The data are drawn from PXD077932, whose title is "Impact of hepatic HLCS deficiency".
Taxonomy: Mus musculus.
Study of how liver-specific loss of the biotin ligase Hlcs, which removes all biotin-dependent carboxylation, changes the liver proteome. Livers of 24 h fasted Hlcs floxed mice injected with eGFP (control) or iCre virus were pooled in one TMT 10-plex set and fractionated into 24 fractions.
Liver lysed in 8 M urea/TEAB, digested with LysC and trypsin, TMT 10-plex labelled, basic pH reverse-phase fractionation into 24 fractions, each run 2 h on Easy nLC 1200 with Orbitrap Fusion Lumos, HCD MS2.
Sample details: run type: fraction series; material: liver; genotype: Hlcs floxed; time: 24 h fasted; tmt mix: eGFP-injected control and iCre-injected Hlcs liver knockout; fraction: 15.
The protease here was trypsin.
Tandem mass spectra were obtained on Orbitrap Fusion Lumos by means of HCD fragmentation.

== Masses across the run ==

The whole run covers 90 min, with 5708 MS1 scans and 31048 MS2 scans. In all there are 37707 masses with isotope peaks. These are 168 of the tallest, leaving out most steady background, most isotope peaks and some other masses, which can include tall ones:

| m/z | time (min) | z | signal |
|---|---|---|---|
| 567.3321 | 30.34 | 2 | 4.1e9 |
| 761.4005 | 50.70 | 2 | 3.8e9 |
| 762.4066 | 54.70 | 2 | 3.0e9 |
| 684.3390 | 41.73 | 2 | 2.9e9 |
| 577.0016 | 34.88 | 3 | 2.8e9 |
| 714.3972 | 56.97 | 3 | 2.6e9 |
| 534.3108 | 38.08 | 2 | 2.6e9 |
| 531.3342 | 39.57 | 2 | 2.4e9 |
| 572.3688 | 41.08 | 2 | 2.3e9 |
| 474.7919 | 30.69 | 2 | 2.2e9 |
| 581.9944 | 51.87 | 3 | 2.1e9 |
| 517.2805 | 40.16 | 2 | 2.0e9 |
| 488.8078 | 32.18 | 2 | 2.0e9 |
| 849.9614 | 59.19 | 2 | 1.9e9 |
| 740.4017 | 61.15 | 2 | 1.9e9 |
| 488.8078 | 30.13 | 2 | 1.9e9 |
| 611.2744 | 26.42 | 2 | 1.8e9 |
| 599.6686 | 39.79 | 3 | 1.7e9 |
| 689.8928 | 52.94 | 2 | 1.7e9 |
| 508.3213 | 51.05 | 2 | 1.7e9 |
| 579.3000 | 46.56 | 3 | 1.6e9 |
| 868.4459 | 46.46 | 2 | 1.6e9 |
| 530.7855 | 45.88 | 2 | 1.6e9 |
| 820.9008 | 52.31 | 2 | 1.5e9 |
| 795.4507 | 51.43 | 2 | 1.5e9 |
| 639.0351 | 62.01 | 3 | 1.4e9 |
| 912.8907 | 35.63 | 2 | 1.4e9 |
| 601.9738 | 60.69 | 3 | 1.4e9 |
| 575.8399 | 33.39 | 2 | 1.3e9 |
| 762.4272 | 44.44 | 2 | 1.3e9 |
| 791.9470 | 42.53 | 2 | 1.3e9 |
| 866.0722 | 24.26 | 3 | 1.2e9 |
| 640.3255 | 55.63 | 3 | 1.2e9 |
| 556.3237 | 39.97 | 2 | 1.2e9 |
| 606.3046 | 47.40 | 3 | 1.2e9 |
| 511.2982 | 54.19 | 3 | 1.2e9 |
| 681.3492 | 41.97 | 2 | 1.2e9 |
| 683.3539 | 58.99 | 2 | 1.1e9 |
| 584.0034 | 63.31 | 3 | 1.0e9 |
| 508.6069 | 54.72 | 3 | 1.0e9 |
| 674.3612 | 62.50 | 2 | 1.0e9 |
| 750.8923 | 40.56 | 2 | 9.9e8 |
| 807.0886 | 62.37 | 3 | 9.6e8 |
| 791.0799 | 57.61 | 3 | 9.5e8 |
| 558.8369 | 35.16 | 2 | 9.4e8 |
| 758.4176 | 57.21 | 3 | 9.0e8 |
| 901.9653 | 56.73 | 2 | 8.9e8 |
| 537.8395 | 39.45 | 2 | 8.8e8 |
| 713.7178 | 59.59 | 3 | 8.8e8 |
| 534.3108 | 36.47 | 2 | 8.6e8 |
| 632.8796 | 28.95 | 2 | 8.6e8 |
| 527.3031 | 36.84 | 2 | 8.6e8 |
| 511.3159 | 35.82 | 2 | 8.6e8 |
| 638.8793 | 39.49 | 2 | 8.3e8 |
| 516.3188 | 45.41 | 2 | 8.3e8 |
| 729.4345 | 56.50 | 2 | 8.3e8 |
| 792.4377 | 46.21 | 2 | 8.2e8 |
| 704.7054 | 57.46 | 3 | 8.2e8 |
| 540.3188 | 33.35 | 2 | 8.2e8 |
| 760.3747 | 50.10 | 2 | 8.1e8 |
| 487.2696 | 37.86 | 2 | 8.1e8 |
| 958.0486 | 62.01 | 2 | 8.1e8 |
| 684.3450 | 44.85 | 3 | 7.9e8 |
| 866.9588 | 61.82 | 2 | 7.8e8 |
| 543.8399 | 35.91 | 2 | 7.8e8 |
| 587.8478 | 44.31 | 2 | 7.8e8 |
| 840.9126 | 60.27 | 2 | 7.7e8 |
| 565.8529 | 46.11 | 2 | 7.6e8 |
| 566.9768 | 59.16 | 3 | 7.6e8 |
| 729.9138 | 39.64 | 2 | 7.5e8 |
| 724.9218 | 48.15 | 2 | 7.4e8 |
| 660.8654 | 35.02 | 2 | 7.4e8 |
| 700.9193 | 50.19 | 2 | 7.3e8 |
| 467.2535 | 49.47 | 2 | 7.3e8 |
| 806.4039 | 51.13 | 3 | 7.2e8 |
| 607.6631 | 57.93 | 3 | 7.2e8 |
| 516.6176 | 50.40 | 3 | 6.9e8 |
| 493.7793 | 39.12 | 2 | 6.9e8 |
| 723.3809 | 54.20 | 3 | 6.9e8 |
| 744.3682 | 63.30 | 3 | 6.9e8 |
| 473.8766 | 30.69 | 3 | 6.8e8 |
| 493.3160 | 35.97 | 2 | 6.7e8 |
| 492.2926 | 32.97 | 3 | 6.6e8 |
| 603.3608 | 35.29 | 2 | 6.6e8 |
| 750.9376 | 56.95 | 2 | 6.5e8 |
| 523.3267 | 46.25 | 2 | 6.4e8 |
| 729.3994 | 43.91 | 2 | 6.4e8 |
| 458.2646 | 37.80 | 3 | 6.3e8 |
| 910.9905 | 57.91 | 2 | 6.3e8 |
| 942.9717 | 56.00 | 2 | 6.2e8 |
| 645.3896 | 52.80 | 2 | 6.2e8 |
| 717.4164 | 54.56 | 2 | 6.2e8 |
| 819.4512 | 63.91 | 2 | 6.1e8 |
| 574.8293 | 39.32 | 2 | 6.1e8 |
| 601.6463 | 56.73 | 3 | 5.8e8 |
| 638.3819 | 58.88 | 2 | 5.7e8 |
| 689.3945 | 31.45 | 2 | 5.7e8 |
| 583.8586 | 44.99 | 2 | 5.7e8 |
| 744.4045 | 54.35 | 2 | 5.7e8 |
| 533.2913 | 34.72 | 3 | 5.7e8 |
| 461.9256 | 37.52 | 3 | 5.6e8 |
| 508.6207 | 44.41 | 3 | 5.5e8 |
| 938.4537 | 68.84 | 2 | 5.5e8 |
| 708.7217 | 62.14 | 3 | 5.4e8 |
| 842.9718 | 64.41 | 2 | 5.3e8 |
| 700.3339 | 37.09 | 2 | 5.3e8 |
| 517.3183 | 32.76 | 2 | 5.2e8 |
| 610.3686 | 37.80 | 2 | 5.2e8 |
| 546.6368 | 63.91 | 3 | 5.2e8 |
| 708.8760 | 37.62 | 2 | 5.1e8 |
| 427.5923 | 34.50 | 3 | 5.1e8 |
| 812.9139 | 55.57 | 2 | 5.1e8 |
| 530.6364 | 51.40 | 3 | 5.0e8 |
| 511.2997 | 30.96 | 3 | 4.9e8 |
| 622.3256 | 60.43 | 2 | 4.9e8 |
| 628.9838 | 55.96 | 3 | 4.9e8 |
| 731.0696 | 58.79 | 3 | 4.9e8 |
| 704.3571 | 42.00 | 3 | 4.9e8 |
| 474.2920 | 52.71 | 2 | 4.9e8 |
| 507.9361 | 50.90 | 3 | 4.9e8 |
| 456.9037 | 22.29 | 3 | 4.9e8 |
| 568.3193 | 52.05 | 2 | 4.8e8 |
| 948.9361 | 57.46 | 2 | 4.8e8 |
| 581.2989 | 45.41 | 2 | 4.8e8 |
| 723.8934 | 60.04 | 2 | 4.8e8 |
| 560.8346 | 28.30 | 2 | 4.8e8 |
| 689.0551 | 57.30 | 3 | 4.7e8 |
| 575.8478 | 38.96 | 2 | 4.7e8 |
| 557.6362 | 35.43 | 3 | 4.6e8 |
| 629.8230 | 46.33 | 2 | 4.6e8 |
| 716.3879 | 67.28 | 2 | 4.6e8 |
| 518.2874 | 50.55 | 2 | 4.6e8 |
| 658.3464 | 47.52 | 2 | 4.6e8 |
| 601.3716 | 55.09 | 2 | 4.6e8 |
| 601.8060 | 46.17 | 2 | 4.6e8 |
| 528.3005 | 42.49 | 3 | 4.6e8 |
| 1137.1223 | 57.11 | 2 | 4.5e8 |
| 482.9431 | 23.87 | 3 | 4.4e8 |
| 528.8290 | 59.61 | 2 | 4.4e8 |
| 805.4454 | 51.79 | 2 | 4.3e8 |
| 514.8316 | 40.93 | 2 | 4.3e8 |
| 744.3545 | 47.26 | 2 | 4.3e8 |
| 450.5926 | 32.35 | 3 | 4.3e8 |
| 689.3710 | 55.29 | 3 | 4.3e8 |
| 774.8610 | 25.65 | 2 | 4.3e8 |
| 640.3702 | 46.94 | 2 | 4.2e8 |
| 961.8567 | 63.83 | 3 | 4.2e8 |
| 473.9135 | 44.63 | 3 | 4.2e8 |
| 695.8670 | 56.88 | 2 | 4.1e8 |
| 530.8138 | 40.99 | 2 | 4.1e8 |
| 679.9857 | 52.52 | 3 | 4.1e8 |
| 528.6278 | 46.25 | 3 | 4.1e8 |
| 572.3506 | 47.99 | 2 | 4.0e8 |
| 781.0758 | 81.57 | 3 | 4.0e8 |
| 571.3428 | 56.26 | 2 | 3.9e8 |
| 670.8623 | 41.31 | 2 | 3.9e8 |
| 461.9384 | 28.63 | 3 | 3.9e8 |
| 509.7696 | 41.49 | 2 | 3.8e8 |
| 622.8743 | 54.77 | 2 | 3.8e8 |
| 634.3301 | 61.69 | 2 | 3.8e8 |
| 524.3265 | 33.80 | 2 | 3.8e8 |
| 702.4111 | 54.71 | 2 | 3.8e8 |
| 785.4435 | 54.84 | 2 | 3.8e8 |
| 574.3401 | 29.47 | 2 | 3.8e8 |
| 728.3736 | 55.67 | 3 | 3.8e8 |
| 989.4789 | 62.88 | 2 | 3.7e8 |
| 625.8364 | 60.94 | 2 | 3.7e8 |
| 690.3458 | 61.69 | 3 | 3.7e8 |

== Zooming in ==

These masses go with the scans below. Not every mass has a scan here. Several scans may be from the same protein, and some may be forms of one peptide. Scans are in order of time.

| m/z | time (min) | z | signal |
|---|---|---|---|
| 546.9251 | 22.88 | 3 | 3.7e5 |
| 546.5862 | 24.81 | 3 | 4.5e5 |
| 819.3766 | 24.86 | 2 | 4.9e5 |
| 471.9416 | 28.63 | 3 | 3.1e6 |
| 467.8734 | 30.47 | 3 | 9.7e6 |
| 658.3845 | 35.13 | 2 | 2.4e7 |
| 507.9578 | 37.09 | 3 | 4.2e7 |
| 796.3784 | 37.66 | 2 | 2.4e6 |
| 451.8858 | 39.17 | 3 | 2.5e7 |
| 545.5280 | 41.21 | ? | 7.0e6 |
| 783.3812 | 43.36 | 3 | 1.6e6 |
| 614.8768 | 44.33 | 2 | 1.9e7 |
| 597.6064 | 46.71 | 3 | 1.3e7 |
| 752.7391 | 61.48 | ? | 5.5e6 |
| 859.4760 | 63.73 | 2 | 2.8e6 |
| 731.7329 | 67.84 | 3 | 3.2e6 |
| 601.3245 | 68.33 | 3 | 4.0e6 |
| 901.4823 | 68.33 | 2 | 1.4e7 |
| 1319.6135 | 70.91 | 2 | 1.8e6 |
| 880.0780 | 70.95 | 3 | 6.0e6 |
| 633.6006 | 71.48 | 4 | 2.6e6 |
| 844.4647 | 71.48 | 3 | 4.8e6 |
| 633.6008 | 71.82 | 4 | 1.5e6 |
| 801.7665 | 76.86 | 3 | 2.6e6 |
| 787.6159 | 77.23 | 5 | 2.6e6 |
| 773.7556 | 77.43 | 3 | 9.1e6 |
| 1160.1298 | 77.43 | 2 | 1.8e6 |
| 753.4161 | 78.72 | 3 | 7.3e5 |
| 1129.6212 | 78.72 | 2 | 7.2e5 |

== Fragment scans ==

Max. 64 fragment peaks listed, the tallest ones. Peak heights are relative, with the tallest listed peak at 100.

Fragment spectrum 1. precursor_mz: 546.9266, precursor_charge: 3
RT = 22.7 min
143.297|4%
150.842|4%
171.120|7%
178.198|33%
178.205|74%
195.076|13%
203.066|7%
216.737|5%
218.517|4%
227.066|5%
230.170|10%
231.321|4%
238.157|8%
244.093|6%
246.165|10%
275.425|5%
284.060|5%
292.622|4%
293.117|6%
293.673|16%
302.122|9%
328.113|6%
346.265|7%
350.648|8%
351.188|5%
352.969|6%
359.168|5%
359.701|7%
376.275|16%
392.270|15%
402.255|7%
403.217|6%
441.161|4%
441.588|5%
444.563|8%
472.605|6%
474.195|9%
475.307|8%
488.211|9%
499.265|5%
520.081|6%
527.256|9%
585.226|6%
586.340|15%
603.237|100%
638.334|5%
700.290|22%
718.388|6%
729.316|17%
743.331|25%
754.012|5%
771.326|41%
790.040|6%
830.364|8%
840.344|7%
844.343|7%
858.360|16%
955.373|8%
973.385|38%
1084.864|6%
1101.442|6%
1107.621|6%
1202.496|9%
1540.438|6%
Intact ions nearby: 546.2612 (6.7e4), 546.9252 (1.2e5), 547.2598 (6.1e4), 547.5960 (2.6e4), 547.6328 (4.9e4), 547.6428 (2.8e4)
Interpretation: not identified

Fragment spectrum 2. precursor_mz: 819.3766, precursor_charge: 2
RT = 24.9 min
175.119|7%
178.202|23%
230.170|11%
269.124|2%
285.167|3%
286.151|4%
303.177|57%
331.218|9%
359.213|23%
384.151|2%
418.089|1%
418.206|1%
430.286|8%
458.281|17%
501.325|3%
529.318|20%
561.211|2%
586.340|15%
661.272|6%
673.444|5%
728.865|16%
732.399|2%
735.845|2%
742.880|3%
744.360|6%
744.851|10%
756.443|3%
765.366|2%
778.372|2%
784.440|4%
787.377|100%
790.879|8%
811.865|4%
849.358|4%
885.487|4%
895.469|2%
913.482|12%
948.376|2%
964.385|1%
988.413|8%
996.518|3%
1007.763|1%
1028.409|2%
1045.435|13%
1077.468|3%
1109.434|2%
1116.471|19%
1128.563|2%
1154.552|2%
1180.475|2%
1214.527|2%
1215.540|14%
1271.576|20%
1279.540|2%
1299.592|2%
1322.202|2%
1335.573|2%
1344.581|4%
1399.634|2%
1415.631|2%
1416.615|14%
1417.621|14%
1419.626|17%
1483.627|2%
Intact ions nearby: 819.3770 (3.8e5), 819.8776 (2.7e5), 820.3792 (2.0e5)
Interpretation: [TMT6plex]-EVAGPTEM[Oxidation]C[Carbamidomethyl]DQR [0.99]
Source protein: Utrophin (Utrn, E9Q6R7)
Identified fragments:
175.119: y1
230.170: intact tag
285.167: y2-H2O
286.151: y2-NH3
303.177: y2
331.218: a1
359.213: b1
418.206: y3
430.286: a2
458.281: b2
501.325: a3
529.318: b3
561.211: y4-NH3
586.340: b4
661.272: y5-CH4SO
756.443: a6
784.440: b6
787.377: parent-CH4SO^2
885.487: a7
895.469: b7-H2O
913.482: b7
988.413: y8-CH4SO
996.518: b8-CH4SO
1045.435: y9-CH4SO
1109.434: y9
1116.471: y10-CH4SO
1180.475: y10
1215.540: y11-CH4SO
1271.576: b10-CH4SO
1279.540: y11
1335.573: b10
1399.634: b11-CH4SO

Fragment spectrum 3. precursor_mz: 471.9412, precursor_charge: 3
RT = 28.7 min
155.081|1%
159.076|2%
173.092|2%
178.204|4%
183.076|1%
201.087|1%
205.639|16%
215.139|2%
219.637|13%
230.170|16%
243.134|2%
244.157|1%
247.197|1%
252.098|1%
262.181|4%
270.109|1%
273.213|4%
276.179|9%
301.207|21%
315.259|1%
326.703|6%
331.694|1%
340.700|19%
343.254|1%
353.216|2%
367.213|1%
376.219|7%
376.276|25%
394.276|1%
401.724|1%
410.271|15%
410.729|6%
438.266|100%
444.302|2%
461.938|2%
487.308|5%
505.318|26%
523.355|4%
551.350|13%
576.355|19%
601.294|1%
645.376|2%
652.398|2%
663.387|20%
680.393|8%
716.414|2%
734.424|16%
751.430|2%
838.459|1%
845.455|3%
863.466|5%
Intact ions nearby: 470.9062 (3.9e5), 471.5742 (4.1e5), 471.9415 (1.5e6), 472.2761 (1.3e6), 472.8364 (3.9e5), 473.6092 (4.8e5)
Interpretation: [TMT6plex]-AHLEASAEK[TMT6plex] [0.99]
Source protein: Utrophin (Utrn, E9Q6R7)
Identified fragments:
159.076: internal-AS
173.092: internal-EA-CO
183.076: internal-EA-H2O
201.087: internal-EA
215.139: internal-LE-CO
219.637: b2^2
230.170: intact tag
243.134: internal-LE
244.157: y2-H2O^2
273.213: a1
276.179: b3^2
301.207: b1
331.694: b4-H2O^2
340.700: b4^2
367.213: b5-H2O^2
376.219: b5^2
376.276: y1
410.271: a2
410.729: b6-H2O^2
438.266: b2
487.308: y2-H2O
505.318: y2
523.355: a3
551.350: b3
576.355: y3
645.376: y4-H2O
652.398: a4
663.387: y4
680.393: b4
716.414: y5-H2O
734.424: y5
751.430: b5
838.459: b6
845.455: y6-H2O
863.466: y6

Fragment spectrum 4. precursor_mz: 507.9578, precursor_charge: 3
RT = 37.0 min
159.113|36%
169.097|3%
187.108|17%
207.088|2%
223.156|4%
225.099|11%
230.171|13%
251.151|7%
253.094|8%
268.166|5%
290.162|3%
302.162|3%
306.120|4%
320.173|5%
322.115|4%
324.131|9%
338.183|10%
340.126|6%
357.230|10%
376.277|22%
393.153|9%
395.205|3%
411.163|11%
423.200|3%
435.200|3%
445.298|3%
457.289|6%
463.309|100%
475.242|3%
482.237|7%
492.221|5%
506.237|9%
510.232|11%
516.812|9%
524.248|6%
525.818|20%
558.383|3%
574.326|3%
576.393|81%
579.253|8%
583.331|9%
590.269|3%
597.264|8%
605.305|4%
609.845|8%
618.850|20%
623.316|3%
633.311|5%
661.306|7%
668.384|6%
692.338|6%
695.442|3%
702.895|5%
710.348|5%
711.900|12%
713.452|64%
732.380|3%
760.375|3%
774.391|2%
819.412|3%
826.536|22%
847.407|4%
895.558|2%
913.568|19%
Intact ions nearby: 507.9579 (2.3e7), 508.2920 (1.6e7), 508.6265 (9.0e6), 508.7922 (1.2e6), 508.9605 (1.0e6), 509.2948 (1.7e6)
Interpretation: no peptide assigned

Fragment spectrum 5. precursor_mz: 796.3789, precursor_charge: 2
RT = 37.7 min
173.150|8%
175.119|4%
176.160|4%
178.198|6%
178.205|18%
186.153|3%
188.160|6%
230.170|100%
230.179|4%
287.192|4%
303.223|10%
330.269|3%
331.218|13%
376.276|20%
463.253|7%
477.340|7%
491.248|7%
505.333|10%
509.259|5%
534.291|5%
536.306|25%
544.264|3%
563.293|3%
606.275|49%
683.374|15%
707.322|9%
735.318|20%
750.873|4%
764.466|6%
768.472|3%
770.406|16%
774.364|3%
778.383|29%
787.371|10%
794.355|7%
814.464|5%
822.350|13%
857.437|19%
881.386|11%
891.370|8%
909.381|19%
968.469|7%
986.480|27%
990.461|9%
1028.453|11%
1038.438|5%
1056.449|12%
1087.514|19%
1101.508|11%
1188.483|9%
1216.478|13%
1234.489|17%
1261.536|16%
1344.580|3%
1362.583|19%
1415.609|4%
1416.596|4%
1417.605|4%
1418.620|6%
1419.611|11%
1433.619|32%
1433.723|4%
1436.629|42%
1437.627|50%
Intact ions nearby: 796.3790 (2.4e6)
Interpretation: [TMT6plex]-TC[Carbamidomethyl]DESSFC[Carbamidomethyl]K[TMT6plex] [0.99]
Source protein: Neutral alpha-glucosidase AB (Ganab, Q8BHN3)
Identified fragments:
230.170: intact tag
303.223: a1
331.218: b1
376.276: y1
463.253: a2
491.248: b2
536.306: y2
606.275: b3
683.374: y3
707.322: a4
735.318: b4
770.406: y4
787.371: parent-H2O^2
794.355: a5
822.350: b5
857.437: y5
881.386: a6
891.370: b6-H2O
909.381: b6
968.469: y6-H2O
986.480: y6
1028.453: a7
1038.438: b7-H2O
1056.449: b7
1101.508: y7
1188.483: a8
1216.478: b8
1261.536: y8

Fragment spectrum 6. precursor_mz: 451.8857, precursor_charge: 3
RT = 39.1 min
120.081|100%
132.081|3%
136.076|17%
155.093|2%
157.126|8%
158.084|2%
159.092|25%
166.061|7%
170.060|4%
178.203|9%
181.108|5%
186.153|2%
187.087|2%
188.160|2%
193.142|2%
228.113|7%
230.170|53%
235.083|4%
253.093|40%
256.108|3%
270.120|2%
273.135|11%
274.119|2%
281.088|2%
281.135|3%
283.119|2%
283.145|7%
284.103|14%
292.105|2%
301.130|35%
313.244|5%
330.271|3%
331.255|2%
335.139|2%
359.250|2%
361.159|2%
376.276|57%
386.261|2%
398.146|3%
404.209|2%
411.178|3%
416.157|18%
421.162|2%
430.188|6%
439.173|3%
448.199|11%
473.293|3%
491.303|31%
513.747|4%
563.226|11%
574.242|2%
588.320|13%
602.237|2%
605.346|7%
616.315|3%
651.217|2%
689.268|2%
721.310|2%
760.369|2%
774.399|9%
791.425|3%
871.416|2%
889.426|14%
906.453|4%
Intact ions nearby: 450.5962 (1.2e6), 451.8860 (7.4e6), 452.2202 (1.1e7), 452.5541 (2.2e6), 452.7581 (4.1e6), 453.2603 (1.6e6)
Interpretation: FYHDWNDK[TMT6plex] [0.99]
Source protein: Obg-like ATPase 1 (Ola1, Q9CZ30)
Identified fragments:
120.081: F immonium
136.076: Y immonium
159.092: W immonium
230.170: intact tag
253.093: internal-HD
273.135: internal-YH-CO
283.145: a2
301.130: internal-YH
359.250: y1-NH3
376.276: y1
416.157: internal-YHD
430.188: b3-H2O
439.173: internal-HDW
448.199: b3
473.293: y2-H2O
491.303: y2
513.747: y6-NH3^2
563.226: b4
588.320: y3-NH3
602.237: internal-YHDW
605.346: y3
774.399: y4-NH3
791.425: y4
889.426: y5-NH3
906.453: y5

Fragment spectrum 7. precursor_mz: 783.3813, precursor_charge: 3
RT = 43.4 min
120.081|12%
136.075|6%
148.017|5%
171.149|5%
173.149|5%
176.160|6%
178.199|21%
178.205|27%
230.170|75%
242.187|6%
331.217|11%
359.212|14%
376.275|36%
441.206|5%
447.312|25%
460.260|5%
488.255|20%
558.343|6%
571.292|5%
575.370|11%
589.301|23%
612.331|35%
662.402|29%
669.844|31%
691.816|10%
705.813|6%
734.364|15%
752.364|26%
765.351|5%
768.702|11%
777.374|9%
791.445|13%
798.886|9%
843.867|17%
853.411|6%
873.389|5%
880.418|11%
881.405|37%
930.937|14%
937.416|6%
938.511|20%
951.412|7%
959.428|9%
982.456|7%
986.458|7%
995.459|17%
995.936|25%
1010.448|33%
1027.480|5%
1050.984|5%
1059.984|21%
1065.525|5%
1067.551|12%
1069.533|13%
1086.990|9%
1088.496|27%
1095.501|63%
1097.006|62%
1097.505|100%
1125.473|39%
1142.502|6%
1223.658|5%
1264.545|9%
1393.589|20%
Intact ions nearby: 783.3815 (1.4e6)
Interpretation: [TMT6plex]-EETYEEDREFESQAK[TMT6plex] [0.99]
Source protein: Heterogeneous nuclear ribonucleoprotein L-like (Hnrnpll, Q921F4)
Identified fragments:
120.081: F immonium
136.075: Y immonium
230.170: intact tag
331.217: a1
359.212: b1
376.275: y1
447.312: y2
460.260: a2
488.255: b2
558.343: y3-NH3
571.292: b3-H2O
575.370: y3
589.301: b3
612.331: y8^2
662.402: y4
669.844: y9^2
705.813: b9^2
734.364: y10^2
752.364: b4
777.374: parent-H2O^3
791.445: y5
798.886: y11^2
843.867: b11^2
853.411: a5
880.418: y12^2
881.405: b5
930.937: y13^2
938.511: y6
951.412: b13^2
982.456: a6
986.458: y14-H2O^2
995.459: y14^2
1010.448: b6
1067.551: y7
1125.473: b7
1223.658: y8
1264.545: b8-NH3
1393.589: b9-NH3

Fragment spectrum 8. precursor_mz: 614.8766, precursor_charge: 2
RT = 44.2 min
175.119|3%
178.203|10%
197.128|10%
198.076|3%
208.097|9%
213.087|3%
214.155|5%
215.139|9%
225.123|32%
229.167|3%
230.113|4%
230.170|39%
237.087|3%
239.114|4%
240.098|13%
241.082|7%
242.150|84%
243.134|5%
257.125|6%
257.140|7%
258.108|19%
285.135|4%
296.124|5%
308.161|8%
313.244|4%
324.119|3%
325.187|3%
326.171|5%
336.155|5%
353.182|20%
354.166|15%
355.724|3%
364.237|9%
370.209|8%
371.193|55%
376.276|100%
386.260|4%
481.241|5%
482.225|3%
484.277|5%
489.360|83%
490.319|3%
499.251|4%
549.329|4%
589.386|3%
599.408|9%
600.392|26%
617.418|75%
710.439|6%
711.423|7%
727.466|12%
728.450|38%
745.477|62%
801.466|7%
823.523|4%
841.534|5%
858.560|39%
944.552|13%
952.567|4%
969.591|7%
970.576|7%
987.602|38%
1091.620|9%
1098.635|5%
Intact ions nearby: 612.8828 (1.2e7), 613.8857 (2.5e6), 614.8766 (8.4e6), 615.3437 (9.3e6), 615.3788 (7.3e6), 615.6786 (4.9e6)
Interpretation: LQELQQLK[TMT6plex] [0.99]
Source protein: Interferon-induced 35 kDa protein homolog (Ifi35, Q9D8C4)
Identified fragments:
214.155: a2
215.139: internal-EL-CO
225.123: b2-NH3
230.113: internal-QE-CO
230.170: intact tag
240.098: internal-QE-H2O
242.150: b2
243.134: internal-EL
257.125: internal-QQ
258.108: internal-QE
353.182: b3-H2O
354.166: b3-NH3
370.209: internal-LQQ
371.193: b3
376.276: y1
484.277: b4
489.360: y2
499.251: internal-QELQ
549.329: y7-H2O^2
599.408: y3-H2O
600.392: y3-NH3
617.418: y3
727.466: y4-H2O
728.450: y4-NH3
745.477: y4
841.534: y5-NH3
858.560: y5
969.591: y6-H2O
970.576: y6-NH3
987.602: y6
1098.635: y7-NH3

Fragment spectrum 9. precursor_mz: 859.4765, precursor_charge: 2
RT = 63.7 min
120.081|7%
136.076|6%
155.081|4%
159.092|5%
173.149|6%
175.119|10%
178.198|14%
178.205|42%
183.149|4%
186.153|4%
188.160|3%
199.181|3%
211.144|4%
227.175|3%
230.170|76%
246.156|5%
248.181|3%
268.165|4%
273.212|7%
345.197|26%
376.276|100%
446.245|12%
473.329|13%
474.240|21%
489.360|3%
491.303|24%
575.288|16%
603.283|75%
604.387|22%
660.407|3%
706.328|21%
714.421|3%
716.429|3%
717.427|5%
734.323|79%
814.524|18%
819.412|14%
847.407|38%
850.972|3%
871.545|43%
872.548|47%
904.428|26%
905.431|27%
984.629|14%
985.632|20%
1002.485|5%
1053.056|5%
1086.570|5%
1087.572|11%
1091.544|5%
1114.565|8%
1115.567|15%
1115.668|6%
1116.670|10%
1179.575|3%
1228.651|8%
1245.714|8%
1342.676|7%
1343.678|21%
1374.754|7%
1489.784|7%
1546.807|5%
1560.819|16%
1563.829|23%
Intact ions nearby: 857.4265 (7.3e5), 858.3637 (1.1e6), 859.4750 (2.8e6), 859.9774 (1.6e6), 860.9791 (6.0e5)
Interpretation: [TMT6plex]-DEEMIGPILDK[TMT6plex] [0.99]
Source protein: Obg-like ATPase 1 (Ola1, Q9CZ30)
Identified fragments:
155.081: internal-GP
183.149: internal-PI-CO
199.181: internal-IL-CO
211.144: internal-PI
227.175: internal-IL
230.170: intact tag
268.165: internal-IGP
345.197: b1
376.276: y1
446.245: a2
474.240: b2
491.303: y2
575.288: a3
603.283: b3
604.387: y3
706.328: a4
734.323: b4
814.524: y5
819.412: a5
847.407: b5
871.545: y6
872.548: y6 isotope
904.428: b6
905.431: b6 isotope
984.629: y7
1086.570: a8
1114.565: b8
1115.668: y8
1342.676: b10

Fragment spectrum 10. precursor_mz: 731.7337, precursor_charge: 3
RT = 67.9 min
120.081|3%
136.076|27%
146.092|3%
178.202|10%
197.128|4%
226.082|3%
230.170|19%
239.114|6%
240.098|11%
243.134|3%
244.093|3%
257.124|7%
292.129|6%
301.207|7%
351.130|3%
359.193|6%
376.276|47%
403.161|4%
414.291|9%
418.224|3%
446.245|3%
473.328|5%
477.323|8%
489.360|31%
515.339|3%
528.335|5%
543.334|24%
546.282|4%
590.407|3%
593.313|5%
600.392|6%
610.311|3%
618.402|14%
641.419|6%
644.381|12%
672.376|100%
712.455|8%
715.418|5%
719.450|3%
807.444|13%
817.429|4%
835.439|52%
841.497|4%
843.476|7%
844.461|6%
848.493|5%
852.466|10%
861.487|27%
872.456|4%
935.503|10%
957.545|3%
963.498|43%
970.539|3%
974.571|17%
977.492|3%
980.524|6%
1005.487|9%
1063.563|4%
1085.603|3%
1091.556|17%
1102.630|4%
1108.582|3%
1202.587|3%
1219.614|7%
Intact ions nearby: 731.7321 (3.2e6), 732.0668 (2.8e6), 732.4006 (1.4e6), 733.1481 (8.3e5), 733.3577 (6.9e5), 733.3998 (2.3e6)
Interpretation: [TMT6plex]-ALEEYQQQLENELK[TMT6plex] [0.99]
Source protein: Utrophin (Utrn, E9Q6R7)
Identified fragments:
136.076: Y immonium
226.082: internal-EN-H2O
230.170: intact tag
243.134: internal-LE
244.093: internal-EN
257.124: internal-QQ
292.129: internal-YQ
301.207: b1
376.276: y1
414.291: b2
489.360: y2
515.339: a3
543.334: b3
600.392: y3-H2O
618.402: y3
644.381: a4
672.376: b4
715.418: y4-NH3
807.444: a5
817.429: b5-H2O
835.439: b5
843.476: y5-H2O
844.461: y5-NH3
861.487: y5
935.503: a6
957.545: y6-NH3
963.498: b6
974.571: y6
1063.563: a7
1085.603: y7-NH3
1091.556: b7
1102.630: y7
1202.587: b8-NH3
1219.614: b8

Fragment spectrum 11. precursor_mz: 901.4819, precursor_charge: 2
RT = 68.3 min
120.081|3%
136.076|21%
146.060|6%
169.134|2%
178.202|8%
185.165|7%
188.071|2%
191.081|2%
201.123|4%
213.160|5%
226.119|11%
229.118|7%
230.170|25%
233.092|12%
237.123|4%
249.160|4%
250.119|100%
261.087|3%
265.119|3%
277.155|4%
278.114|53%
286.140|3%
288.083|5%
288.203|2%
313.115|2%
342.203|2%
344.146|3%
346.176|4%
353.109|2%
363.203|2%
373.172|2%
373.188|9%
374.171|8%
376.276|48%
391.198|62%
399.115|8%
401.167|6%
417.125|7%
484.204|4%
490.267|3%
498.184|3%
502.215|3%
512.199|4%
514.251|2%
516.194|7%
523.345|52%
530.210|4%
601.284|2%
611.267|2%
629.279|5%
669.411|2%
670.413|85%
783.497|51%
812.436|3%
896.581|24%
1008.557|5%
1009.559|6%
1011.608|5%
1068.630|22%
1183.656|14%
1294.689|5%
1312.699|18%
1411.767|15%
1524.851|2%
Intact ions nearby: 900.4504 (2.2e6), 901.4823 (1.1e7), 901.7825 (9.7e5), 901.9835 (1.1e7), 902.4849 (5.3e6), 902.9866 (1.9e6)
Interpretation: NYIVEDGDIIFFK[TMT6plex] [0.99]
Source protein: Obg-like ATPase 1 (Ola1, Q9CZ30)
Identified fragments:
120.081: F immonium
136.076: Y immonium
185.165: internal-IV-CO
201.123: internal-VE-CO
213.160: internal-IV
229.118: internal-VE
230.170: intact tag
249.160: internal-YI-CO
250.119: a2
261.087: b2-NH3
277.155: internal-YI
278.114: b2
286.140: internal-GDI
288.083: internal-DGD
342.203: internal-IVE
344.146: internal-VED
363.203: a3
373.188: b3-H2O
374.171: b3-NH3
376.276: y1
391.198: b3
401.167: internal-VEDG
417.125: internal-EDGD
490.267: b4
523.345: y2
670.413: y3
783.497: y4
896.581: y5
1011.608: y6
1068.630: y7
1183.656: y8
1294.689: y9-H2O
1312.699: y9
1411.767: y10
1524.851: y11

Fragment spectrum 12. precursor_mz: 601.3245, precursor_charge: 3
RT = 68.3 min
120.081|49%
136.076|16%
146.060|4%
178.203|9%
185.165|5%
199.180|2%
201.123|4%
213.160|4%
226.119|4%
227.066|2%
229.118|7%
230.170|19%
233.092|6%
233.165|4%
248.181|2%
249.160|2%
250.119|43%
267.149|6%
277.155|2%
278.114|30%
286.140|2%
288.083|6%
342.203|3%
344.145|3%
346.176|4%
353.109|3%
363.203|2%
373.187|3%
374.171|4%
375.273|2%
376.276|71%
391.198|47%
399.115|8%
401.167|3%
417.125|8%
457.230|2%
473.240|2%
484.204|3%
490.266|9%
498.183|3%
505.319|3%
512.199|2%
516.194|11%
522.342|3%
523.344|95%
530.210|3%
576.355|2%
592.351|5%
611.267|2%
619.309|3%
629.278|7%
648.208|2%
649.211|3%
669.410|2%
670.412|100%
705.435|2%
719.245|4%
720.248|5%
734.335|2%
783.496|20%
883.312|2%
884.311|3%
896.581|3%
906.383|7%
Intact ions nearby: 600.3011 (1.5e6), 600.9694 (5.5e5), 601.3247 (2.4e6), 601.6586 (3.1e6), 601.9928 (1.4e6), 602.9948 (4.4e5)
Same neutral mass as scan 11, in a different charge state and at about the same time. Recurring here: that scan's b2, b3, b4, y1, y2, y3, y4 and y5.
Interpretation: NYIVEDGDIIFFK[TMT6plex] [0.99]
Source protein: Obg-like ATPase 1 (Ola1, Q9CZ30)
Identified fragments:
120.081: F immonium
136.076: Y immonium
185.165: internal-IV-CO
201.123: internal-VE-CO
213.160: internal-IV
229.118: internal-VE
230.170: intact tag
249.160: internal-YI-CO
250.119: a2
277.155: internal-YI
278.114: b2
286.140: internal-GDI
288.083: internal-DGD
342.203: internal-IVE
344.145: internal-VED
363.203: a3
373.187: b3-H2O
374.171: b3-NH3
376.276: y1
391.198: b3
401.167: internal-VEDG
417.125: internal-EDGD
457.230: internal-IVED
473.240: b4-NH3
490.266: b4
523.344: y2
619.309: b5
670.412: y3
734.335: b6
783.496: y4
896.581: y5
906.383: b8

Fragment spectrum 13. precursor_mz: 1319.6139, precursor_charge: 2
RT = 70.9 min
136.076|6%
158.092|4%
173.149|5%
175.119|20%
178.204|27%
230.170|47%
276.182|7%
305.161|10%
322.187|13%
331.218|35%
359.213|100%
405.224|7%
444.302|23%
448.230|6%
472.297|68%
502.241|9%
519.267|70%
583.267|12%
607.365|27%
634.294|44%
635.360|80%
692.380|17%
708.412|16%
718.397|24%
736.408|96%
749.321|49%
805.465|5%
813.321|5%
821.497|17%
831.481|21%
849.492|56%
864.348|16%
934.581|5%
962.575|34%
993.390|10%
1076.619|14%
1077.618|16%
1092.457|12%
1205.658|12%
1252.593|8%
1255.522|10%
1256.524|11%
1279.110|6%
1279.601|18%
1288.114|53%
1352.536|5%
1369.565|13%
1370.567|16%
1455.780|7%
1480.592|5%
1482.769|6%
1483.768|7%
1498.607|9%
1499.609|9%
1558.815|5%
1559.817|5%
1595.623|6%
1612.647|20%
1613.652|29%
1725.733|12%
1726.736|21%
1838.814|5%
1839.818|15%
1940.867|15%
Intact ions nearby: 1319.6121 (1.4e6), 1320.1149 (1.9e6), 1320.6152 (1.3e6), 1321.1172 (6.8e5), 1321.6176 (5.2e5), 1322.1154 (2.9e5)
Interpretation: [TMT6plex]-ELYTLLNENYVEDDDNM[Oxidation]FR [0.99]
Source protein: Glycylpeptide N-tetradecanoyltransferase 1 (Nmt1, O70310) (or a close relative)
Identified fragments:
136.076: Y immonium
158.092: y1-NH3
175.119: y1
230.170: intact tag
305.161: y2-NH3
322.187: y2
331.218: a1
359.213: b1
405.224: y3-CH4SO
444.302: a2
472.297: b2
519.267: y4-CH4SO
583.267: y4
607.365: a3
634.294: y5-CH4SO
635.360: b3
708.412: a4
718.397: b4-H2O
736.408: b4
749.321: y6-CH4SO
813.321: y6
821.497: a5
831.481: b5-H2O
849.492: b5
864.348: y7-CH4SO
934.581: a6
962.575: b6
993.390: y8-CH4SO
1076.619: b7
1077.618: b7 isotope
1092.457: y9-CH4SO
1205.658: b8
1255.522: y10-CH4SO
1256.524: y10-CH4SO isotope
1369.565: y11-CH4SO
1370.567: y11-CH4SO isotope
1482.769: b10
1483.768: b10 isotope
1498.607: y12-CH4SO
1499.609: y12-CH4SO isotope
1612.647: y13-CH4SO
1613.652: y13-CH4SO isotope
1725.733: y14-CH4SO
1726.736: y14-CH4SO isotope
1838.814: y15-CH4SO

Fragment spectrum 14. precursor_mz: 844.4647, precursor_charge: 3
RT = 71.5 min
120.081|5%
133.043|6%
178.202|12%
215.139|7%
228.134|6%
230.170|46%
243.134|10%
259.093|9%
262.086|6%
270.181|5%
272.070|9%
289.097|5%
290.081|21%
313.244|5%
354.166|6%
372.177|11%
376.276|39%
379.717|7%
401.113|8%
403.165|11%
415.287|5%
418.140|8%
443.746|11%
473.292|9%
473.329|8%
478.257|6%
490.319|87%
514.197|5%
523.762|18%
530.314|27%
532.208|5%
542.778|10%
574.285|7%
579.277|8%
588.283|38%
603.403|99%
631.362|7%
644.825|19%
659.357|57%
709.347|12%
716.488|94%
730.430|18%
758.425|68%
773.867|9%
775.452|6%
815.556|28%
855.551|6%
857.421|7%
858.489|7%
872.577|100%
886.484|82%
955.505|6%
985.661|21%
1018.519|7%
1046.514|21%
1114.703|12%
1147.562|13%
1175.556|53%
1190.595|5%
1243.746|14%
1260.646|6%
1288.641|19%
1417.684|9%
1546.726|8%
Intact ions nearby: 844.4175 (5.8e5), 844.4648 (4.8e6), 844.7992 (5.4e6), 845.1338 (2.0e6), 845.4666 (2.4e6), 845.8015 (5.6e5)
Interpretation: K[TMT6plex]GDEVQC[Carbamidomethyl]EIEELGVIINK[TMT6plex] [0.90]; else [TMT6plex]-KGDEVQC[Carbamidomethyl]EIEELGVIINK[TMT6plex] [0.05]
Source protein: Oxaloacetate tautomerase Fahd2a, mitochondrial (Fahd2a, Q3TC72)
Identified fragments (top candidate):
133.043: C(cam) immonium
215.139: internal-EI-CO
228.134: internal-VQ
230.170: intact tag
243.134: internal-EI
259.093: internal-EE
262.086: internal-C[Carbamidomethyl]E-CO
270.181: internal-LGV
272.070: internal-C[Carbamidomethyl]E-H2O
289.097: internal-QC[Carbamidomethyl]
290.081: internal-C[Carbamidomethyl]E
354.166: internal-EIE-H2O
372.177: internal-EIE
376.276: y1
379.717: b5^2
403.165: internal-C[Carbamidomethyl]EI
415.287: b2
418.140: internal-QC[Carbamidomethyl]E
443.746: b6^2
473.292: y2-NH3
490.319: y2
523.762: b7^2
530.314: b3
532.208: internal-C[Carbamidomethyl]EIE
579.277: b8-H2O^2
588.283: b8^2
603.403: y3
631.362: a4
644.825: b9^2
659.357: b4
709.347: b10^2
716.488: y4
730.430: a5
758.425: b5
773.867: b11^2
815.556: y5
855.551: y6-NH3
858.489: a6
872.577: y6
886.484: b6
985.661: y7
1018.519: a7
1046.514: b7
1114.703: y8
1147.562: a8
1175.556: b8
1243.746: y9
1260.646: a9
1288.641: b9
1417.684: b10
1546.726: b11

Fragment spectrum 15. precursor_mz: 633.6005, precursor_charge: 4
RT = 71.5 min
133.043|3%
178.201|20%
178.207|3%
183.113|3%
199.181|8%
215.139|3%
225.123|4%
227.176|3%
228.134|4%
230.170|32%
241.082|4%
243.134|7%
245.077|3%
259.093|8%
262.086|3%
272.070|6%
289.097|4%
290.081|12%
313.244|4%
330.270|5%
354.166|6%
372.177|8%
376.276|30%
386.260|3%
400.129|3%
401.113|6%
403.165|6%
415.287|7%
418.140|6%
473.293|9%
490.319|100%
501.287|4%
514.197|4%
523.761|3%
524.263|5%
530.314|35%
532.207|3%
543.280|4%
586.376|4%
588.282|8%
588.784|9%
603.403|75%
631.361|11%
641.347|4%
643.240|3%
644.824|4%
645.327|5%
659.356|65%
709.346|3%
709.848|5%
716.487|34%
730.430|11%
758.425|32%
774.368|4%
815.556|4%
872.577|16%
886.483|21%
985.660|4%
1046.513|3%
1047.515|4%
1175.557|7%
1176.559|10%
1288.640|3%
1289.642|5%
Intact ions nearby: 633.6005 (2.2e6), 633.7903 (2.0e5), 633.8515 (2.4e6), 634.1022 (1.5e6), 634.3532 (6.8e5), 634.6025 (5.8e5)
Same neutral mass as scan 14, at another charge and at about the same time. Shared peaks include scan 14's b10^2, y1, y2, y3, y4, y5, y6 and y7.
Interpretation: K[TMT6plex]GDEVQC[Carbamidomethyl]EIEELGVIINK[TMT6plex] [0.95]
Source protein: Oxaloacetate tautomerase Fahd2a, mitochondrial (Fahd2a, Q3TC72)
Identified fragments:
133.043: C(cam) immonium
199.181: internal-II-CO
215.139: internal-EI-CO
225.123: internal-EI-H2O
227.176: internal-II
228.134: internal-VQ
230.170: intact tag
241.082: internal-EE-H2O
243.134: internal-EI
245.077: internal-DE
259.093: internal-EE
262.086: internal-C[Carbamidomethyl]E-CO
272.070: internal-C[Carbamidomethyl]E-H2O
289.097: internal-QC[Carbamidomethyl]
290.081: internal-C[Carbamidomethyl]E
330.270: a1
354.166: internal-EIE-H2O
372.177: internal-EIE
376.276: y1
400.129: internal-QC[Carbamidomethyl]E-H2O
403.165: internal-C[Carbamidomethyl]EI
415.287: b2
418.140: internal-QC[Carbamidomethyl]E
473.293: y2-NH3
490.319: y2
523.761: b7^2
524.263: b7^2 isotope
530.314: b3
532.207: internal-C[Carbamidomethyl]EIE
586.376: y3-NH3
588.282: b8^2
588.784: b8^2 isotope
603.403: y3
631.361: a4
641.347: b4-H2O
644.824: b9^2
645.327: b9^2 isotope
659.356: b4
709.346: b10^2
716.487: y4
730.430: a5
758.425: b5
815.556: y5
872.577: y6
886.483: b6
985.660: y7
1046.513: b7
1047.515: b7 isotope
1175.557: b8
1176.559: b8 isotope
1288.640: b9
1289.642: b9 isotope

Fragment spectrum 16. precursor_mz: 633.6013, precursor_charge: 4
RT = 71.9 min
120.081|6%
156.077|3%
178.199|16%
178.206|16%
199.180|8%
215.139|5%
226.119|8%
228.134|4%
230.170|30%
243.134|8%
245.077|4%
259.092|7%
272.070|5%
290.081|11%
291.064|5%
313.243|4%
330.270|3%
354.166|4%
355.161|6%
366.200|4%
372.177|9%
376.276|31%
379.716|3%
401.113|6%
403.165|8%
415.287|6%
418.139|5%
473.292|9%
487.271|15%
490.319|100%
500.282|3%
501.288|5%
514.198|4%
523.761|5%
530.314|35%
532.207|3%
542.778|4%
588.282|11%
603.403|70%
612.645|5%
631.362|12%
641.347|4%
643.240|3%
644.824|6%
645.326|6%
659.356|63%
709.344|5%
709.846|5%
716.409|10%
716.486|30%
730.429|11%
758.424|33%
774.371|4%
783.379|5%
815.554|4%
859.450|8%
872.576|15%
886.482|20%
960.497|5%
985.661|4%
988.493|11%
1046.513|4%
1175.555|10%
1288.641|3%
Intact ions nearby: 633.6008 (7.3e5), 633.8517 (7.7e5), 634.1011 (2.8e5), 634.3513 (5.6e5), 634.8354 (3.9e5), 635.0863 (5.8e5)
Same precursor as scan 15 and at about the same time. Shared peaks include that scan's b10^2, y1, y2, y3, y4, y5, y6 and y7.
Interpretation: K[TMT6plex]GDEVQC[Carbamidomethyl]EIEELGVIINK[TMT6plex] [0.98]
Source protein: Oxaloacetate tautomerase Fahd2a, mitochondrial (Fahd2a, Q3TC72)
Identified fragments:
215.139: internal-EI-CO
228.134: internal-VQ
230.170: intact tag
243.134: internal-EI
245.077: internal-DE
259.092: internal-EE
272.070: internal-C[Carbamidomethyl]E-H2O
290.081: internal-C[Carbamidomethyl]E
330.270: a1
354.166: internal-EIE-H2O
372.177: internal-EIE
376.276: y1
379.716: b5^2
403.165: internal-C[Carbamidomethyl]EI
415.287: b2
418.139: internal-QC[Carbamidomethyl]E
473.292: y2-NH3
490.319: y2
523.761: b7^2
530.314: b3
532.207: internal-C[Carbamidomethyl]EIE
588.282: b8^2
603.403: y3
631.362: a4
641.347: b4-H2O
644.824: b9^2
645.326: b9^2 isotope
659.356: b4
709.344: b10^2
709.846: b10^2 isotope
716.486: y4
730.429: a5
758.424: b5
815.554: y5
872.576: y6
886.482: b6
985.661: y7
1046.513: b7
1175.555: b8
1288.641: b9

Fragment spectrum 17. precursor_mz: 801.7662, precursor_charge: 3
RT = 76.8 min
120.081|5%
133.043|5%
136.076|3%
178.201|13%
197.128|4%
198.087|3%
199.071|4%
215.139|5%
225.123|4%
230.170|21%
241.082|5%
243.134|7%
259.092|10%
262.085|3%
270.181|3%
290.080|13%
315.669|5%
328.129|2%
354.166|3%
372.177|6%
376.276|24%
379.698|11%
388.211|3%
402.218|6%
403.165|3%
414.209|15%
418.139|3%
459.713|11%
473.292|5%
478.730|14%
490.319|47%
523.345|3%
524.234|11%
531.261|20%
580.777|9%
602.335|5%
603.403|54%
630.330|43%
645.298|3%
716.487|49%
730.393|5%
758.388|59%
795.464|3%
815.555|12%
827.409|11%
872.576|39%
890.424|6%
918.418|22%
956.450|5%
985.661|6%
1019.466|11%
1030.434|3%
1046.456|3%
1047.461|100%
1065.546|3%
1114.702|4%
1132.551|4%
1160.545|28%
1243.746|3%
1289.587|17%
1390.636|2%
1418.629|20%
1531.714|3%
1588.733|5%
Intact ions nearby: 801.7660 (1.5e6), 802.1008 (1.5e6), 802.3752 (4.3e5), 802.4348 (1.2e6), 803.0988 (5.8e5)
Compared with scan 14, this peptide measures about 128.10 Da lighter. Recurring here: that scan's y2, y3, y4, y5, y6, y7, y8 and y9. Shifted by that mass: scan 14's b3 to 402.218 (b2 here), b4 to 531.261 (b3 here), b5 to 630.330 (b4 here), b6 to 758.388 (b5 here), b7 to 918.418 (b6 here).
Interpretation: [TMT6plex]-GDEVQC[Carbamidomethyl]EIEELGVIINK[TMT6plex] [0.99]
Source protein: Oxaloacetate tautomerase Fahd2a, mitochondrial (Fahd2a, Q3TC72)
Identified fragments:
133.043: C(cam) immonium
215.139: internal-EI-CO
225.123: internal-EI-H2O
230.170: intact tag
241.082: internal-EE-H2O
243.134: internal-EI
259.092: internal-EE
262.085: internal-C[Carbamidomethyl]E-CO
270.181: internal-LGV
290.080: internal-C[Carbamidomethyl]E
354.166: internal-EIE-H2O
372.177: internal-EIE
376.276: y1
402.218: b2
403.165: internal-C[Carbamidomethyl]EI
418.139: internal-QC[Carbamidomethyl]E
473.292: y2-NH3
490.319: y2
531.261: b3
602.335: a4
603.403: y3
630.330: b4
716.487: y4
730.393: a5
758.388: b5
815.555: y5
872.576: y6
890.424: a6
918.418: b6
985.661: y7
1019.466: a7
1030.434: b7-NH3
1047.461: b7
1114.702: y8
1132.551: a8
1160.545: b8
1243.746: y9
1289.587: b9
1390.636: a10
1418.629: b10
1531.714: b11
1588.733: b12

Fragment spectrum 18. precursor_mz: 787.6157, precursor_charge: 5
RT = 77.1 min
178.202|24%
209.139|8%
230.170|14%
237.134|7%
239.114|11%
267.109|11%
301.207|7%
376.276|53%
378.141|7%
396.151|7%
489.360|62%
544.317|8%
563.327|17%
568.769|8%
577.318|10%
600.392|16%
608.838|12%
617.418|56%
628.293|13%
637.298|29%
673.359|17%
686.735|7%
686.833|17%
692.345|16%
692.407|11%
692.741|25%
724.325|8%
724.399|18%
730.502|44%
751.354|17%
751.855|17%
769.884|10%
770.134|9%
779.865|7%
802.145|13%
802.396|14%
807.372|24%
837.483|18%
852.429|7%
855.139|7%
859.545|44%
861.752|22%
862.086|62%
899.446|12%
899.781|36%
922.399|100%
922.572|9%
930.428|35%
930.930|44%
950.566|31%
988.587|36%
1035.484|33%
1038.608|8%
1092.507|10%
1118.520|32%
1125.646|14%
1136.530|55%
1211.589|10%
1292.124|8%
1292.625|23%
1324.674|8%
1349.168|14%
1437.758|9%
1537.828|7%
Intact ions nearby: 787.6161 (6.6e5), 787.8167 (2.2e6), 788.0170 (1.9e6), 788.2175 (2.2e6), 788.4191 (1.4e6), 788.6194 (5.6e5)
Interpretation: [TMT6plex]-AFEDDDITHVEGSVDPIRDIEIIHEELQLK[TMT6plex] [0.99]
Source protein: Obg-like ATPase 1 (Ola1, Q9CZ30)
Identified fragments:
209.139: internal-HV-CO
230.170: intact tag
237.134: internal-HV
239.114: internal-TH
267.109: internal-HE
301.207: b1
376.276: y1
378.141: internal-HEE-H2O
396.151: internal-HEE
489.360: y2
563.327: y7^2
577.318: b3
600.392: y3-NH3
617.418: y3
628.293: b9-H2O^2
637.298: b9^2
686.833: b10^2
692.345: b4
692.407: y15^3
692.741: y15^3 isotope
724.399: internal-PIRDIE
730.502: y4
751.354: b11^2
751.855: b11^2 isotope
779.865: b12^2
807.372: b5
859.545: y5
861.752: b21^3
862.086: b21^3 isotope
899.446: b22^3
899.781: b22^3 isotope
922.399: b6
930.428: b15^2
930.930: b15^2 isotope
988.587: y6
1035.484: b7
1118.520: b8-H2O
1125.646: y7
1136.530: b8
1292.124: b21^2
1292.625: b21^2 isotope

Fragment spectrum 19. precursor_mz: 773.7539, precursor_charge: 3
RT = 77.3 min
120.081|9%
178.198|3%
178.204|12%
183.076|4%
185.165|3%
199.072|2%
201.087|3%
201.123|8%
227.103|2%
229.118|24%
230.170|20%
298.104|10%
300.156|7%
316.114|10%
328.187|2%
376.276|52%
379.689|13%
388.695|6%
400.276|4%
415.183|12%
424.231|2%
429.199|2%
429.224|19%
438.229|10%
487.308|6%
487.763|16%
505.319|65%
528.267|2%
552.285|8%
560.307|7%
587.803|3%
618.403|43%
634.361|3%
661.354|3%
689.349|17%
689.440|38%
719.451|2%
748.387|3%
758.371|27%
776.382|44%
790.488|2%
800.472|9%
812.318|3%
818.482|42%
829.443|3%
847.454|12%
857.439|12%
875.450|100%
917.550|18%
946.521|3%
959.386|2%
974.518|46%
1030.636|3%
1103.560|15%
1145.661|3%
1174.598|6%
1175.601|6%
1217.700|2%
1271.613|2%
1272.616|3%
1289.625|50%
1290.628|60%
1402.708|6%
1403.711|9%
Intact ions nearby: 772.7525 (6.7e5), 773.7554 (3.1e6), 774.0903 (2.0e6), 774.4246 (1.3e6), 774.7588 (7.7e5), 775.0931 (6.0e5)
Interpretation: [TMT6plex]-GLC[Carbamidomethyl]ESVVEADLVEALEK[TMT6plex] [0.99]
Source protein: Heterogeneous nuclear ribonucleoprotein L-like (Hnrnpll, Q921F4)
Identified fragments:
183.076: internal-EA-H2O
201.087: internal-EA
201.123: internal-VE-CO
229.118: internal-VE
230.170: intact tag
298.104: internal-EAD-H2O
300.156: internal-VEA
316.114: internal-EAD
328.187: internal-VVE
376.276: y1
400.276: b2
415.183: internal-VEAD
429.199: internal-EADL
487.308: y2-H2O
505.319: y2
560.307: b3
618.403: y3
661.354: a4
689.349: b4
689.440: y4
748.387: a5
758.371: b5-H2O
776.382: b5
800.472: y5-H2O
818.482: y5
847.454: a6
857.439: b6-H2O
875.450: b6
917.550: y6
946.521: a7
974.518: b7
1030.636: y7
1103.560: b8
1145.661: y8
1174.598: b9
1175.601: b9 isotope
1271.613: b10-H2O
1272.616: b10-H2O isotope
1289.625: b10
1290.628: b10 isotope
1402.708: b11
1403.711: b11 isotope

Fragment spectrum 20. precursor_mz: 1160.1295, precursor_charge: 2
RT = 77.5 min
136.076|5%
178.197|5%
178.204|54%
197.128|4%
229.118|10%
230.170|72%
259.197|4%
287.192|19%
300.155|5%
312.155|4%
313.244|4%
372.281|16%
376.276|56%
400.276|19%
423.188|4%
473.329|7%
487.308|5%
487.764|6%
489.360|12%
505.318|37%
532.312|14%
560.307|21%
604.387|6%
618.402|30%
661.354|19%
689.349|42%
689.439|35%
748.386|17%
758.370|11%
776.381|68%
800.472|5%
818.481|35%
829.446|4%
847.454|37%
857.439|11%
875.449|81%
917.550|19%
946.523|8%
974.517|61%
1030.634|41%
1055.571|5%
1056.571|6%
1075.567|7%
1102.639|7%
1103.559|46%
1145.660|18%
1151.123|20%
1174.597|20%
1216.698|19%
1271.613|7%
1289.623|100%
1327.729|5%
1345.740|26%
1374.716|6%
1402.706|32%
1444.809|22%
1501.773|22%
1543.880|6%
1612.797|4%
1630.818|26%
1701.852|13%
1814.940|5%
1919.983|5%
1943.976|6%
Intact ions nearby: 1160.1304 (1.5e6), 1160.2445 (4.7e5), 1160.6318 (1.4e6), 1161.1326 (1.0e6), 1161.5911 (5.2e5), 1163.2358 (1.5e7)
The same neutral mass as scan 19, at another charge and at about the same time. The peaks in common include that scan's y1, y2, y3, y4, y5, y6, y7 and y8.
Interpretation: [TMT6plex]-GLC[Carbamidomethyl]ESVVEADLVEALEK[TMT6plex] [0.99]
Source protein: Heterogeneous nuclear ribonucleoprotein L-like (Hnrnpll, Q921F4)
Identified fragments:
229.118: internal-VE
230.170: intact tag
259.197: a1
287.192: b1
300.155: internal-VEA
372.281: a2
376.276: y1
400.276: b2
487.308: y2-H2O
505.318: y2
532.312: a3
560.307: b3
618.402: y3
661.354: a4
689.349: b4
689.439: y4
748.386: a5
758.370: b5-H2O
776.381: b5
800.472: y5-H2O
818.481: y5
847.454: a6
857.439: b6-H2O
875.449: b6
917.550: y6
946.523: a7
974.517: b7
1030.634: y7
1075.567: a8
1103.559: b8
1145.660: y8
1151.123: parent-H2O^2
1174.597: b9
1216.698: y9
1271.613: b10-H2O
1289.623: b10
1327.729: y10-H2O
1345.740: y10
1374.716: a11
1402.706: b11
1444.809: y11
1501.773: b12
1543.880: y12
1612.797: b13-H2O
1630.818: b13
1701.852: b14
1814.940: b15
1919.983: y15
1943.976: b16

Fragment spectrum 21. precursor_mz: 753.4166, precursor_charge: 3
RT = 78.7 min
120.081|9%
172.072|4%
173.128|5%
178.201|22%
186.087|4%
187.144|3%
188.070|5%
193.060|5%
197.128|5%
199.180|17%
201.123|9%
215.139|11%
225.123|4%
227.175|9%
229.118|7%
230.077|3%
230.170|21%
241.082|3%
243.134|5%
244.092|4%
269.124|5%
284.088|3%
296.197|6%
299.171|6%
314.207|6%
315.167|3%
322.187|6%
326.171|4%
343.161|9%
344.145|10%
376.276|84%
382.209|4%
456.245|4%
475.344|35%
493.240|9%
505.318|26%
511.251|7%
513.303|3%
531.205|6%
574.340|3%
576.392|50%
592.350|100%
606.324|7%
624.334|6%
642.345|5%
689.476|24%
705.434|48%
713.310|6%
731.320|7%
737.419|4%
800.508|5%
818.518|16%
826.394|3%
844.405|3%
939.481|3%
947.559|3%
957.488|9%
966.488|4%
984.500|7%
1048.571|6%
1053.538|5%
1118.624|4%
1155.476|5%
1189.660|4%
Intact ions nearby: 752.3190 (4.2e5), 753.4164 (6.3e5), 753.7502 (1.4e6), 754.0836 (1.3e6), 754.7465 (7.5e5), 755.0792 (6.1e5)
Interpretation: ELGQTLIDGGILDDIISEK[TMT6plex] [0.99]
Source protein: Utrophin (Utrn, E9Q6R7)
Identified fragments:
173.128: internal-IS-CO
186.087: internal-GQ
199.180: internal-LI-CO
201.123: internal-IS
215.139: a2
225.123: b2-H2O
227.175: internal-LI
229.118: internal-ID
230.077: internal-DGG
230.170: intact tag
243.134: b2
296.197: internal-IIS-H2O
299.171: internal-LGQ
314.207: internal-IIS
343.161: internal-IDGG
344.145: internal-LDD
376.276: y1
505.318: y2
511.251: b5-H2O
574.340: y3-H2O
592.350: y3
624.334: b6-H2O
642.345: b6
705.434: y4
737.419: b7-H2O
800.508: y5-H2O
818.518: y5
966.488: b10-H2O
984.500: b10
1048.571: y7

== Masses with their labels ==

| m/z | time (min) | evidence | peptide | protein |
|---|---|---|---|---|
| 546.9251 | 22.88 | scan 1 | no label | - |
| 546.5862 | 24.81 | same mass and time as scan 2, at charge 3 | [TMT6plex]-EVAGPTEM[Oxidation]C[Carbamidomethyl]DQR | Utrn |
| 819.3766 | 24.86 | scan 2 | [TMT6plex]-EVAGPTEM[Oxidation]C[Carbamidomethyl]DQR | Utrn |
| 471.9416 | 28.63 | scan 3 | [TMT6plex]-AHLEASAEK[TMT6plex] | Utrn |
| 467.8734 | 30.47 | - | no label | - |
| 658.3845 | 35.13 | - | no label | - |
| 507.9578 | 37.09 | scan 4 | no label | - |
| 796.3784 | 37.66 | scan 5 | [TMT6plex]-TC[Carbamidomethyl]DESSFC[Carbamidomethyl]K[TMT6plex] | Ganab |
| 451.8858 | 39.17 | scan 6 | FYHDWNDK[TMT6plex] | Ola1 |
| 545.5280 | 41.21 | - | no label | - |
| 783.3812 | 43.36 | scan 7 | [TMT6plex]-EETYEEDREFESQAK[TMT6plex] | Hnrnpll |
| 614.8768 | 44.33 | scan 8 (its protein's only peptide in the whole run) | LQELQQLK[TMT6plex] | Ifi35 (rests on one peptide) |
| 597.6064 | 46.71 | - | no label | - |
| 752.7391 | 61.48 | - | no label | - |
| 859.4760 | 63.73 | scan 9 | [TMT6plex]-DEEMIGPILDK[TMT6plex] | Ola1 |
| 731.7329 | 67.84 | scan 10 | [TMT6plex]-ALEEYQQQLENELK[TMT6plex] | Utrn |
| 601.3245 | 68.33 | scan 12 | NYIVEDGDIIFFK[TMT6plex] | Ola1 |
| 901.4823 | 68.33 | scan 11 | NYIVEDGDIIFFK[TMT6plex] | Ola1 |
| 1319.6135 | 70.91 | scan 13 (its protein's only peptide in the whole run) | [TMT6plex]-ELYTLLNENYVEDDDNM[Oxidation]FR | Nmt1 (or a close relative) (rests on one peptide) |
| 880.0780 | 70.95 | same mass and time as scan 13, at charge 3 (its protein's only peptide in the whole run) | [TMT6plex]-ELYTLLNENYVEDDDNM[Oxidation]FR | Nmt1 (or a close relative) (rests on one peptide) |
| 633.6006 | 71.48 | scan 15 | K[TMT6plex]GDEVQC[Carbamidomethyl]EIEELGVIINK[TMT6plex] | Fahd2a |
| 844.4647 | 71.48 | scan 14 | K[TMT6plex]GDEVQC[Carbamidomethyl]EIEELGVIINK[TMT6plex] (site uncertain) | Fahd2a |
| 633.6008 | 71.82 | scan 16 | K[TMT6plex]GDEVQC[Carbamidomethyl]EIEELGVIINK[TMT6plex] | Fahd2a |
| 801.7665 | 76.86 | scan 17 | [TMT6plex]-GDEVQC[Carbamidomethyl]EIEELGVIINK[TMT6plex] | Fahd2a |
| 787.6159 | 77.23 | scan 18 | [TMT6plex]-AFEDDDITHVEGSVDPIRDIEIIHEELQLK[TMT6plex] | Ola1 |
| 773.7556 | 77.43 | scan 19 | [TMT6plex]-GLC[Carbamidomethyl]ESVVEADLVEALEK[TMT6plex] | Hnrnpll |
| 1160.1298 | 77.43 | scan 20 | [TMT6plex]-GLC[Carbamidomethyl]ESVVEADLVEALEK[TMT6plex] | Hnrnpll |
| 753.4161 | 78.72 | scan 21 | ELGQTLIDGGILDDIISEK[TMT6plex] | Utrn |
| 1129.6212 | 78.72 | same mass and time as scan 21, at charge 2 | ELGQTLIDGGILDDIISEK[TMT6plex] | Utrn |

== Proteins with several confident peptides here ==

- Scans 2, 3, 10 and 21: 4 peptides of Utrophin (Utrn, E9Q6R7). These scans cover residues 892-905, 1292-1310, 2550-2558 and 2976-2987 of its 3430 residues.
- Scans 6, 9, 11, 12 and 18: 4 peptides of Obg-like ATPase 1 (Ola1, Q9CZ30). These scans cover residues 126-166, 202-209 and 374-386 of its 396 residues.
- Scans 7, 19 and 20: 2 peptides of Heterogeneous nuclear ribonucleoprotein L-like (Hnrnpll, Q921F4). These scans cover residues 11-25 and 131-147 of its 591 residues.
- Scans 14, 15, 16 and 17: 2 peptides of Oxaloacetate tautomerase Fahd2a, mitochondrial (Fahd2a, Q3TC72). These scans cover residues 294-311 of its 313 residues.